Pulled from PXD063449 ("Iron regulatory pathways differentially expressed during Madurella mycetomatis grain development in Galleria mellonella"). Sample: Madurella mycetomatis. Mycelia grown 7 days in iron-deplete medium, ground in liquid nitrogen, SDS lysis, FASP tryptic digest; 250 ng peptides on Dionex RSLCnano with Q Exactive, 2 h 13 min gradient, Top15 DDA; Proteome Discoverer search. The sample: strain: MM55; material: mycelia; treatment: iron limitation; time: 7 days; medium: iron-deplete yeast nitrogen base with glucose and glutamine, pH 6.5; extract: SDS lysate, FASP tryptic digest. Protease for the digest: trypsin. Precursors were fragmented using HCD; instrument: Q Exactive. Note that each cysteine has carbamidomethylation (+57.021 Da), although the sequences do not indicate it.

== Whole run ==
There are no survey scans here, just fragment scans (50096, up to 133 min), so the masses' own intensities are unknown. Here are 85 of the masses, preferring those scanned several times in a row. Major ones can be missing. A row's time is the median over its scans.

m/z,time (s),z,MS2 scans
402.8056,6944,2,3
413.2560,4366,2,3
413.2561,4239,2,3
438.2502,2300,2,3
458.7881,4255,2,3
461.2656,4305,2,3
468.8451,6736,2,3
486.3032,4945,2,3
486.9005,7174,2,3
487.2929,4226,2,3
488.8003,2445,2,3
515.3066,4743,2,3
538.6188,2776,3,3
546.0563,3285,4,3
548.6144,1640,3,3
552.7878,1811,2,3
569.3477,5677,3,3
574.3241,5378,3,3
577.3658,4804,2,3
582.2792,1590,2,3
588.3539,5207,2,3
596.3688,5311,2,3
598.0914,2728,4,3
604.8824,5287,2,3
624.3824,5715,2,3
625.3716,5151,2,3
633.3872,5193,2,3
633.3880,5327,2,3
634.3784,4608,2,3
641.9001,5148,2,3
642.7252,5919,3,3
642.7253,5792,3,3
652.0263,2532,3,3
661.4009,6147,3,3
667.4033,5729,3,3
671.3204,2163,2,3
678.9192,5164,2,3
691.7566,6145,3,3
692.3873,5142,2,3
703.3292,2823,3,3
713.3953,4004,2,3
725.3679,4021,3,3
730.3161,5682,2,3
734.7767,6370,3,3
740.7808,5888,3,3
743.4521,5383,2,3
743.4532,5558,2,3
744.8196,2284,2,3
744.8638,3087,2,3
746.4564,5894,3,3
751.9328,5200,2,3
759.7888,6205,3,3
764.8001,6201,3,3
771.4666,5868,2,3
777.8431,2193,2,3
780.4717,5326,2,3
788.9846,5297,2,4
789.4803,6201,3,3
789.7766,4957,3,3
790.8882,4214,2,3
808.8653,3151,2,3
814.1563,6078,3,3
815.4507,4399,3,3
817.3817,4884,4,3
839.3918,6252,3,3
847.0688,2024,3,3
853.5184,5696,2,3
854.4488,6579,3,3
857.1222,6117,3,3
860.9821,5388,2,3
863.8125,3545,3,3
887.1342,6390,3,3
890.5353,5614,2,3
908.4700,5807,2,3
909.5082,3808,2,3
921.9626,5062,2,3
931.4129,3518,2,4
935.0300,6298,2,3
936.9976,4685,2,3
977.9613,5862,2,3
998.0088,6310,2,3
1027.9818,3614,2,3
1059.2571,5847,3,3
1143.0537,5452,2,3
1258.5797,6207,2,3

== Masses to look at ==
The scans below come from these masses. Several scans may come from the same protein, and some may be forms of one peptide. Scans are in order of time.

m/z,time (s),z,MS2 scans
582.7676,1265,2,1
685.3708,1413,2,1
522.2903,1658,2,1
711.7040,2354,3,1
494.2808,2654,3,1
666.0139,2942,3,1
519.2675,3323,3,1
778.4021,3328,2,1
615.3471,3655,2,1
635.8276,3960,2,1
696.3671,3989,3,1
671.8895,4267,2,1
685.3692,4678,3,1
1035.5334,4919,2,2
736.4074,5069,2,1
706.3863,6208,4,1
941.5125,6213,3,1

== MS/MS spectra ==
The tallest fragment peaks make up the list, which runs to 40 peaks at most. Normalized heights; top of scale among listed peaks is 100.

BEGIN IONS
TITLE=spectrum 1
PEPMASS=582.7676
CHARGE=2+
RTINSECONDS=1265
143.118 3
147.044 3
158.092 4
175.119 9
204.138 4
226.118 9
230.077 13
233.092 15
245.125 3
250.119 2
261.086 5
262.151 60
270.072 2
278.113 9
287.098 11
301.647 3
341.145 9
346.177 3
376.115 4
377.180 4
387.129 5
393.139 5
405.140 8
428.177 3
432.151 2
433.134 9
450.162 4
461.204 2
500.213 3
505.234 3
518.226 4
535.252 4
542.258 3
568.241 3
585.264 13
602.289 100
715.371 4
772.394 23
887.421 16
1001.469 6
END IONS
Matched peaks:
175.119 → y1 +R
262.151 → y2 +S
377.180 → y3 +D
505.234 → y4 +Q
602.289 → y5 +P
301.647 → y5^2
715.371 → y6 +I
772.394 → y7 +G
887.421 → y8 +D
1001.469 → y9 +N
278.113 → b2 +YN
393.139 → b3 +D
450.162 → b4 +G
158.092 → y1-NH3
245.125 → y2-NH3
585.264 → y5-NH3
261.086 → b2-NH3
376.115 → b3-NH3
432.151 → b4-H2O
433.134 → b4-NH3
250.119 → a2
226.118 → int PQ
230.077 → int ND
287.098 → int NDG
341.145 → int PQD
428.177 → int PQDS
First choice: YNDGIPQDSR
Confidence: 99%
Protein: Voltage-gated potassium channel subunit beta (MMYC01_203403, A0A175WAC4)

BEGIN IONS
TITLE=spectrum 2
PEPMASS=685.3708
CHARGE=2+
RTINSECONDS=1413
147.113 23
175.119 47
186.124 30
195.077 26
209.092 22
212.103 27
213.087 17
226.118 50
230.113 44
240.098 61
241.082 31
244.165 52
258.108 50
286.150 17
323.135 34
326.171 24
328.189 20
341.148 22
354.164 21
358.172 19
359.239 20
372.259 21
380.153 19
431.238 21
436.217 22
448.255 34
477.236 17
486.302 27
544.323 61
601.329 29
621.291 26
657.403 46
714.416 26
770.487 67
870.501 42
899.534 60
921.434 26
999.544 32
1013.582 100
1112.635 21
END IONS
Matched peaks:
147.113 → y1 +K
244.165 → y2 +P
372.259 → y3 +K
486.302 → y4 +N
601.329 → y5 +D
714.416 → y6 +L
870.501 → y8 +GV
999.544 → y9 +E
1112.635 → y10 +I
258.108 → b2 +QE
240.098 → b2-H2O
241.082 → b2-NH3
354.164 → b3-NH3
230.113 → a2
328.189 → int VLD
358.172 → int DNK
First choice: QEIEGVLDNKPK
Confidence: 99%
Protein: Voltage-gated potassium channel subunit beta (MMYC01_203403, A0A175WAC4)

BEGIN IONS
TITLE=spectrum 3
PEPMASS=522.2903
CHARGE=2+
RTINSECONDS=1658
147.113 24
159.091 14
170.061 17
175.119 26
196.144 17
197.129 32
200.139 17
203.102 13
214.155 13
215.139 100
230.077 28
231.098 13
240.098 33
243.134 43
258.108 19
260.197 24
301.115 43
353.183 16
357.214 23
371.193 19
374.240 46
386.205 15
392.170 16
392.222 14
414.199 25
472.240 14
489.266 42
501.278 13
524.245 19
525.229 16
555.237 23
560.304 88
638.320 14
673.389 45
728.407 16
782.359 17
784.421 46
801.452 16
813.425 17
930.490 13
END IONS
Matched peaks:
147.113 → y1 +K
260.197 → y2 +L
374.240 → y3 +N
489.266 → y4 +D
560.304 → y5 +A
673.389 → y6 +L
801.452 → y7 +Q
930.490 → y8 +E
243.134 → b2 +IE
371.193 → b3 +Q
357.214 → y3-NH3
472.240 → y4-NH3
784.421 → y7-NH3
392.222 → y7-H2O^2
353.183 → b3-H2O
215.139 → a2
230.077 → int DN
240.098 → int EQ-H2O
258.108 → int EQ
301.115 → int ADN
414.199 → int LADN
First choice: IEQLADNLK
Confidence: 99%
Protein: Voltage-gated potassium channel subunit beta (MMYC01_203403, A0A175WAC4)

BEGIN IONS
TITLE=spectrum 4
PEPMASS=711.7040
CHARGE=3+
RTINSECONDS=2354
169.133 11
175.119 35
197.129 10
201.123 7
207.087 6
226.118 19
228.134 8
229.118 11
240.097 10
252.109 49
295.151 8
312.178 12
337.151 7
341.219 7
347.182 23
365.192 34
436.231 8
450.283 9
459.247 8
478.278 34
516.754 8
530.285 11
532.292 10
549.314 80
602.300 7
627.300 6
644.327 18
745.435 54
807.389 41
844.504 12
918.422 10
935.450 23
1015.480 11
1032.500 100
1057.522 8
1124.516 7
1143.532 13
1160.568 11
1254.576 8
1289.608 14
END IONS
Matched peaks:
175.119 → y1 +R
312.178 → y2 +H
459.247 → y3 +F
530.285 → y4 +A
644.327 → y5 +N
807.389 → y6 +Y
935.450 → y7 +Q
1032.500 → y8 +P
516.754 → y8^2
1160.568 → y9 +Q
1289.608 → y10 +E
252.109 → b2 +HN
365.192 → b3 +L
478.278 → b4 +I
549.314 → b5 +A
745.435 → b7 +PV
844.504 → b8 +V
295.151 → y2-NH3
627.300 → y5-NH3
918.422 → y7-NH3
1015.480 → y8-NH3
1143.532 → y9-NH3
347.182 → b3-H2O
532.292 → b5-NH3
450.283 → a4
169.133 → int PV-CO
197.129 → int PV
201.123 → int VE-CO
226.118 → int QP
228.134 → int NL
229.118 → int VE
341.219 → int NLI
First choice: HNLIAPVVEQPQYNAFHR
Confidence: 99%
Protein: Voltage-gated potassium channel subunit beta (MMYC01_203403, A0A175WAC4)

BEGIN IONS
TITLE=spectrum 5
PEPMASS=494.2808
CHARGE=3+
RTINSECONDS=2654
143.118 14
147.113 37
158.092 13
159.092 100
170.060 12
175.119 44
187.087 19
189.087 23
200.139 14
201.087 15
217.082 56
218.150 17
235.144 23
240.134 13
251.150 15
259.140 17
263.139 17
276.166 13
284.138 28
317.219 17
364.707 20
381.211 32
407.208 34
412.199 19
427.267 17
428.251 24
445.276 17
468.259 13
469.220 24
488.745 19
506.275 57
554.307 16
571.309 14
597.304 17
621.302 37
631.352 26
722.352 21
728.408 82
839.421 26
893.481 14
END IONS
Matched peaks: no assignments
First choice: no confident match
Part of the spectrum fits: KAEELWTDVMTR/3 at m/z 493.58, with y1 175.119, b2 200.139, y2 276.166, y3 407.208, y4 506.275, b5 571.309, y5 621.302, y6 722.352

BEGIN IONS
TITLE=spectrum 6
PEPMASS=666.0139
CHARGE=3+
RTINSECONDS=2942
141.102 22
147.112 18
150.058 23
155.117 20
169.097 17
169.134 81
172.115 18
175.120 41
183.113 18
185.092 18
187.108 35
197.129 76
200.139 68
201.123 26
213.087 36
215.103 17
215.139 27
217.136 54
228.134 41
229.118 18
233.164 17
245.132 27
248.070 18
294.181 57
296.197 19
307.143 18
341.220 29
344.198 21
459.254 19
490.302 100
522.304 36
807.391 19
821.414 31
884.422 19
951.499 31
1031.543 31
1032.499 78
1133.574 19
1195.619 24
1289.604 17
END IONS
Compared with scan 4, the neutral mass is about 137.07 Da lighter. Recurring here: that scan's y1, y3, y6, y8 and y10.
Matched peaks:
175.120 → y1 +R
459.254 → y3 +FH
807.391 → y6 +YNA
1032.499 → y8 +PQ
1289.604 → y10 +EQ
228.134 → b2 +NL
341.220 → b3 +I
200.139 → a2
296.197 → int PVV
First choice: NLIAPVVEQPQYNAFHR
Confidence: 75%
Protein: Voltage-gated potassium channel subunit beta (MMYC01_203403, A0A175WAC4), if the peptide is right

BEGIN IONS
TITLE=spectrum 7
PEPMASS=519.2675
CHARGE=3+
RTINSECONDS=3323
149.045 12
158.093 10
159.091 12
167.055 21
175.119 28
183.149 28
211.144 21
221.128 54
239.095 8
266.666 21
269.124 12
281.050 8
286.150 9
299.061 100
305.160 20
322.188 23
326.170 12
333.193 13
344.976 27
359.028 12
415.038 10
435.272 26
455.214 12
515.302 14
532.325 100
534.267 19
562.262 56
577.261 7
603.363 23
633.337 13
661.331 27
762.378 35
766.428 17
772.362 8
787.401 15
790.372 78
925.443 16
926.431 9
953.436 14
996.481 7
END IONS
Matched peaks:
175.119 → y1 +R
322.188 → y2 +F
435.272 → y3 +L
532.325 → y4 +P
266.666 → y4^2
603.363 → y5 +A
766.428 → y6 +Y
286.150 → b2 +ER
562.262 → b4 +FE
661.331 → b5 +V
790.372 → b6 +E
953.436 → b7 +Y
158.093 → y1-NH3
305.160 → y2-NH3
515.302 → y4-NH3
269.124 → b2-NH3
772.362 → b6-H2O
534.267 → a4
633.337 → a5
762.378 → a6
925.443 → a7
183.149 → int PL-CO
211.144 → int PL
First choice: ERFEVEYAPLFR
Confidence: 99%
Protein: Voltage-gated potassium channel subunit beta (MMYC01_203403, A0A175WAC4)

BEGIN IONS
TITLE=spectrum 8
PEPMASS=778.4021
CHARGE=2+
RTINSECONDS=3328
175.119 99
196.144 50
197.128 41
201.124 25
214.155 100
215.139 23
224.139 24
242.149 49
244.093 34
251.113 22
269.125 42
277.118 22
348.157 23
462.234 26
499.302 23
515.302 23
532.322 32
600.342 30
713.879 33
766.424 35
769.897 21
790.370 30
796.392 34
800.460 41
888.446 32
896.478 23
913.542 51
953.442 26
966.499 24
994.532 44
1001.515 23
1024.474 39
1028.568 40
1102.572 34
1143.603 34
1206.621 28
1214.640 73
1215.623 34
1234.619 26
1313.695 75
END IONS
The same neutral mass as scan 7, at another charge and at about the same time. The peaks in common include scan 7's b6, b7, y1, y4 and y6.
Matched peaks:
175.119 → y1 +R
532.322 → y4 +PLF
766.424 → y6 +YA
994.532 → y8 +VE
713.879 → y11^2 +RFE
790.370 → b6
953.442 → b7 +Y
1024.474 → b8 +A
1234.619 → b10 +PL
515.302 → y4-NH3
269.125 → b2-NH3
1206.621 → a10
769.897 → prec-NH3^2
First choice: ERFEVEYAPLFR
Confidence: 99%
Protein: Voltage-gated potassium channel subunit beta (MMYC01_203403, A0A175WAC4)

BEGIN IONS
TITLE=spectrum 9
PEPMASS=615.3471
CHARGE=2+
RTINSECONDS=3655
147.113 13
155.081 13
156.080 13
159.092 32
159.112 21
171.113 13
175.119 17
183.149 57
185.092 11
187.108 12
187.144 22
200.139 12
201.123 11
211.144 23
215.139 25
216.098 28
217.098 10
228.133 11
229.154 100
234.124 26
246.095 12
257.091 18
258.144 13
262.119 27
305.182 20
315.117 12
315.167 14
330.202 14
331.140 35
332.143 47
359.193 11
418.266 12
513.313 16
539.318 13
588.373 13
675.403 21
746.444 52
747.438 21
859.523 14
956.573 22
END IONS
Matched peaks:
147.113 → y1 +K
305.182 → y3 +TG
418.266 → y4 +L
588.373 → y6 +GL
675.403 → y7 +S
746.444 → y8 +A
859.523 → y9 +L
956.573 → y10 +P
187.108 → y2-NH3
216.098 → int ASG
258.144 → int SGL
539.318 → int PLASGL
159.092 → W immonium
First choice: WSPLASGLLTGK
Confidence: 99%
Protein: Voltage-gated potassium channel subunit beta (MMYC01_203403, A0A175WAC4)

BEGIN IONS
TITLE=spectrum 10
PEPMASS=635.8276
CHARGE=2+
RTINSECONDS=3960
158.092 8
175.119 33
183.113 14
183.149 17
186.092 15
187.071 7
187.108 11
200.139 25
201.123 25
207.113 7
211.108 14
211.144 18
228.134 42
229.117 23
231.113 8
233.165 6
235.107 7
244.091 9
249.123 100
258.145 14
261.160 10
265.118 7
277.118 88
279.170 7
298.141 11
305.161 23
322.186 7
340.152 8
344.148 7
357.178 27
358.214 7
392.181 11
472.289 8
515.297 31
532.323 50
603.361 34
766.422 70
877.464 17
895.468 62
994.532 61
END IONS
Relative to scan 7, the neutral mass is about 285.14 Da lighter. Shared peaks include scan 7's y1, y2, y4, y5 and y6. Moved by the same mass: that scan's b4 to 277.118 (b2 here).
Matched peaks:
175.119 → y1 +R
322.186 → y2 +F
532.323 → y4 +PL
603.361 → y5 +A
766.422 → y6 +Y
895.468 → y7 +E
994.532 → y8 +V
277.118 → b2 +FE
158.092 → y1-NH3
305.161 → y2-NH3
515.297 → y4-NH3
249.123 → a2
183.149 → int PL-CO
201.123 → int EV-CO
207.113 → int YA-CO
211.108 → int EV-H2O
211.144 → int PL
229.117 → int EV
233.165 → int LF-CO
235.107 → int YA
261.160 → int LF
358.214 → int PLF
392.181 → int VEY
First choice: FEVEYAPLFR
Confidence: 99%
Protein: Voltage-gated potassium channel subunit beta (MMYC01_203403, A0A175WAC4)

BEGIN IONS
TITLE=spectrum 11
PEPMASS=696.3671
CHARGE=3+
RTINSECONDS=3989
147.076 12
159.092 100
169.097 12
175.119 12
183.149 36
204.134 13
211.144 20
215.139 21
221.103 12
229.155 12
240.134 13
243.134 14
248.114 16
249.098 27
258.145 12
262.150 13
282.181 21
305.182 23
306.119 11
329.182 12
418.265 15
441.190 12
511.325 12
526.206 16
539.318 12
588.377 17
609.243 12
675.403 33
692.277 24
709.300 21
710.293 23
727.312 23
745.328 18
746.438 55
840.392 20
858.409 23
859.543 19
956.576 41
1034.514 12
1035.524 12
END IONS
Against scan 9, this peptide measures about 857.40 Da heavier. Recurring here: that scan's y3, y4, y6, y7, y8 and y10.
Matched peaks:
204.134 → y2 +GK
305.182 → y3 +T
418.265 → y4 +L
588.377 → y6 +GL
675.403 → y7 +S
746.438 → y8 +A
956.576 → y10 +PL
745.328 → b7
858.409 → b8 +I
248.114 → b2-H2O
249.098 → b2-NH3
306.119 → b3-NH3
526.206 → b5-NH3
727.312 → b7-H2O
840.392 → b8-H2O
183.149 → int PL-CO
211.144 → int PL
215.139 → int TI
240.134 → int SGL-H2O
258.145 → int SGL
282.181 → int PLA
329.182 → int LASG
539.318 → int PLASGL
159.092 → W immonium
First choice: QHGYGTTIWSPLASGLLTGK
Confidence: 90%
Protein: Voltage-gated potassium channel subunit beta (MMYC01_203403, A0A175WAC4)

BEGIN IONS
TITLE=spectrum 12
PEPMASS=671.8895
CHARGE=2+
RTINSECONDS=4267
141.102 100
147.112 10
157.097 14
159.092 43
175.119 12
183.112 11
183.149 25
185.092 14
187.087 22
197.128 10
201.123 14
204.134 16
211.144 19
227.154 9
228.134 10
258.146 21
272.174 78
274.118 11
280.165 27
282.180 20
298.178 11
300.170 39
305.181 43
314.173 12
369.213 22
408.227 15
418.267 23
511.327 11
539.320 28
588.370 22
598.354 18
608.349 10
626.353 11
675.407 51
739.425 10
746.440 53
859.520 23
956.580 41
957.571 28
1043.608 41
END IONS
Compared with scan 9, the neutral mass is about 113.08 Da heavier. The peaks in common include scan 9's y1, y3, y4, y6, y7, y8, y9 and y10.
Matched peaks:
147.112 → y1 +K
204.134 → y2 +G
305.181 → y3 +T
418.267 → y4 +L
588.370 → y6 +GL
675.407 → y7 +S
746.440 → y8 +A
859.520 → y9 +L
956.580 → y10 +P
1043.608 → y11 +S
300.170 → b2 +IW
272.174 → a2
157.097 → int SP-CO
183.149 → int PL-CO
185.092 → int SP
211.144 → int PL
258.146 → int SGL
274.118 → int WS
280.165 → int SPL-H2O
282.180 → int PLA
298.178 → int SPL
369.213 → int SPLA
539.320 → int PLASGL
159.092 → W immonium
First choice: IWSPLASGLLTGK
Confidence: 99%
Protein: Voltage-gated potassium channel subunit beta (MMYC01_203403, A0A175WAC4)

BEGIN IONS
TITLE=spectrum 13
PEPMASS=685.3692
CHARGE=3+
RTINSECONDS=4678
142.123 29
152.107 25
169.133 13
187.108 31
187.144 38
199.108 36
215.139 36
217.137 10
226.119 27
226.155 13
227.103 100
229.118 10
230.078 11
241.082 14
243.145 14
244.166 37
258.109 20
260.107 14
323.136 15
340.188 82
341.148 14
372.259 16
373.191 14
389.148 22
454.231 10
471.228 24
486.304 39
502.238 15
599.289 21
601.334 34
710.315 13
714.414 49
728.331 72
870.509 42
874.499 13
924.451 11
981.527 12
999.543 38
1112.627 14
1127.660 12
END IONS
Against scan 2, the neutral mass is about 684.36 Da heavier. Shared peaks include that scan's y2, y3, y4, y5, y6, y8, y9 and y10.
Matched peaks:
244.166 → y2 +PK
372.259 → y3 +K
486.304 → y4 +N
601.334 → y5 +D
714.414 → y6 +L
870.509 → y8 +GV
999.543 → y9 +E
1112.627 → y10 +I
215.139 → b2 +LT
226.155 → y2-H2O
981.527 → y9-H2O
924.451 → b8-H2O
187.144 → a2
340.188 → int PEI
373.191 → int IMQ
389.148 → int MQE
471.228 → int PEIM
599.289 → int PEIMQ
728.331 → int PEIMQE
First choice: LTPEIMQEIEGVLDNKPK
Confidence: 99%
Protein: Voltage-gated potassium channel subunit beta (MMYC01_203403, A0A175WAC4)

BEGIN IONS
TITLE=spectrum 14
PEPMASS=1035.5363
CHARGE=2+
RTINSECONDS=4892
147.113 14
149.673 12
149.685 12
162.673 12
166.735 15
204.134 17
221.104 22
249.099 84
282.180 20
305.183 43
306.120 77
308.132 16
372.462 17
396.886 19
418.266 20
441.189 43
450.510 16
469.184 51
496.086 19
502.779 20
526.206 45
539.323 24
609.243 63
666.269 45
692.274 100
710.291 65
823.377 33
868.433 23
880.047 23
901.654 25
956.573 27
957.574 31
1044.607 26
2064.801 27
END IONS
Relative to scan 11, this peptide measures about 17.02 Da lighter. The peaks in common include scan 11's y2, y3, y4 and y10.
Matched peaks:
147.113 → y1 +K
204.134 → y2 +G
305.183 → y3 +T
418.266 → y4 +L
956.573 → y10
249.099 → b2 +[Gln->pyro-Glu]-QH
306.120 → b3 +G
469.184 → b4 +Y
526.206 → b5 +G
609.243 → b6-H2O
710.291 → b7-H2O
823.377 → b8-H2O
221.104 → a2
441.189 → a4
282.180 → int PLA
539.323 → int PLASGL
957.574 → y10 isotope
First choice: [Gln->pyro-Glu]-QHGYGTTIWSPLASGLLTGK
Confidence: 90%
Protein: Voltage-gated potassium channel subunit beta (MMYC01_203403, A0A175WAC4)

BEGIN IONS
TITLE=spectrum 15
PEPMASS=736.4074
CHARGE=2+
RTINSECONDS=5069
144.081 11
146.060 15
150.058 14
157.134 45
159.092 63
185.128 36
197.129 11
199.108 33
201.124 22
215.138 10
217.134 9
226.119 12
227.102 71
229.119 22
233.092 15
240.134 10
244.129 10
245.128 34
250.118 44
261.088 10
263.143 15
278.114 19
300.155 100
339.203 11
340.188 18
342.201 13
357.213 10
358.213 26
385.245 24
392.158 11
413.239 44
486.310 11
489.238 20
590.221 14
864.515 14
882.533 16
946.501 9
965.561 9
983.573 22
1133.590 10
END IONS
Matched peaks:
150.058 → y1 +M
263.143 → y2 +I
489.238 → y4 +PE
946.501 → y8
185.128 → b2 +AL
300.155 → b3 +D
413.239 → b4 +L
882.533 → b8
983.573 → b9 +T
864.515 → b8-H2O
965.561 → b9-H2O
157.134 → a2
385.245 → a4
340.188 → int PEI
342.201 → int LDL
357.213 → int IDK
First choice: ALDLIDKLTPEIM
Confidence: 99%
Protein: Voltage-gated potassium channel subunit beta (MMYC01_203403, A0A175WAC4)

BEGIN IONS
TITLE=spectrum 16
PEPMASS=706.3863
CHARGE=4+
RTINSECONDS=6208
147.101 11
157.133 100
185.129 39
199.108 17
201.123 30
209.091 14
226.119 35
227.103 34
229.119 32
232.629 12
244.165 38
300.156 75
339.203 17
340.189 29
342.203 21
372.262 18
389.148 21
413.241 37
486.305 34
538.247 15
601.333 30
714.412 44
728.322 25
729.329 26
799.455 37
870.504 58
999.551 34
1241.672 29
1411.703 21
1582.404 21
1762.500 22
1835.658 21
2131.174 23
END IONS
Relative to scan 13, this peptide measures about 768.43 Da heavier. Shared peaks include that scan's y2, y3, y4, y5, y6, y8 and y9.
Matched peaks:
244.165 → y2 +PK
372.262 → y3 +K
486.305 → y4 +N
601.333 → y5 +D
714.412 → y6 +L
870.504 → y8 +GV
999.551 → y9 +E
1241.672 → y11 +EI
185.129 → b2 +AL
300.156 → b3 +D
413.241 → b4 +L
157.133 → a2
199.108 → int TP
201.123 → int LD-CO
209.091 → int PE-H2O
227.103 → int PE
229.119 → int LD
340.189 → int PEI
342.203 → int LDL
389.148 → int MQE
First choice: ALDLIDKLTPEIMQEIEGVLDNKPK
Confidence: 90%
Protein: Voltage-gated potassium channel subunit beta (MMYC01_203403, A0A175WAC4)

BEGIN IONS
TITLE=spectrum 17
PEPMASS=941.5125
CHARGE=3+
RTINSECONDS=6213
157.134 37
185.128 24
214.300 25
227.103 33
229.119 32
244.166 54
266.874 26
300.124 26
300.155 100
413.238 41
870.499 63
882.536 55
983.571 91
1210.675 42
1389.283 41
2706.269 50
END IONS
Same neutral mass as scan 16, in a different charge state and at about the same time. Recurring here: scan 16's b2, b3, b4, y2 and y8.
Matched peaks:
244.166 → y2 +PK
870.499 → y8
185.128 → b2 +AL
300.155 → b3 +D
413.238 → b4 +L
882.536 → b8
983.571 → b9 +T
157.134 → a2
227.103 → int PE
229.119 → int LD
First choice: ALDLIDKLTPEIMQEIEGVLDNKPK
Confidence: 90%
Protein: Voltage-gated potassium channel subunit beta (MMYC01_203403, A0A175WAC4)

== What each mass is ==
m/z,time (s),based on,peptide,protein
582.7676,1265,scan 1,YNDGIPQDSR,Voltage-gated potassium channel subunit beta (A0A175WAC4)
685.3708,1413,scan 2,QEIEGVLDNKPK,Voltage-gated potassium channel subunit beta (A0A175WAC4)
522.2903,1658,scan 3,IEQLADNLK,Voltage-gated potassium channel subunit beta (A0A175WAC4)
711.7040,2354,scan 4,HNLIAPVVEQPQYNAFHR,Voltage-gated potassium channel subunit beta (A0A175WAC4)
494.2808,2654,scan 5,unassigned,-
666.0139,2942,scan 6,NLIAPVVEQPQYNAFHR (uncertain),"Voltage-gated potassium channel subunit beta (A0A175WAC4), if the peptide is right"
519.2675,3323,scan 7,ERFEVEYAPLFR,Voltage-gated potassium channel subunit beta (A0A175WAC4)
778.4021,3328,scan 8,ERFEVEYAPLFR,Voltage-gated potassium channel subunit beta (A0A175WAC4)
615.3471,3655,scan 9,WSPLASGLLTGK,Voltage-gated potassium channel subunit beta (A0A175WAC4)
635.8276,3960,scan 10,FEVEYAPLFR,Voltage-gated potassium channel subunit beta (A0A175WAC4)
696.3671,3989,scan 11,QHGYGTTIWSPLASGLLTGK,Voltage-gated potassium channel subunit beta (A0A175WAC4)
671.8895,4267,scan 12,IWSPLASGLLTGK,Voltage-gated potassium channel subunit beta (A0A175WAC4)
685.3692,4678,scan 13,LTPEIMQEIEGVLDNKPK,Voltage-gated potassium channel subunit beta (A0A175WAC4)
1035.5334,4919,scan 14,[Gln->pyro-Glu]-QHGYGTTIWSPLASGLLTGK,Voltage-gated potassium channel subunit beta (A0A175WAC4)
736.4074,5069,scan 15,ALDLIDKLTPEIM,Voltage-gated potassium channel subunit beta (A0A175WAC4)
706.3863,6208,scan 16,ALDLIDKLTPEIMQEIEGVLDNKPK,Voltage-gated potassium channel subunit beta (A0A175WAC4)
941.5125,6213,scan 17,ALDLIDKLTPEIMQEIEGVLDNKPK,Voltage-gated potassium channel subunit beta (A0A175WAC4)

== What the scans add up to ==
- Scans 1, 2, 3, 4, 7, 8, 9, 10, 11, 12, 13, 14, 15, 16 and 17: 12 peptides of Voltage-gated potassium channel subunit beta (MMYC01_203403, A0A175WAC4). These scans cover residues 187-246 and 311-344 of its 353 residues. Scan 6 may belong here too.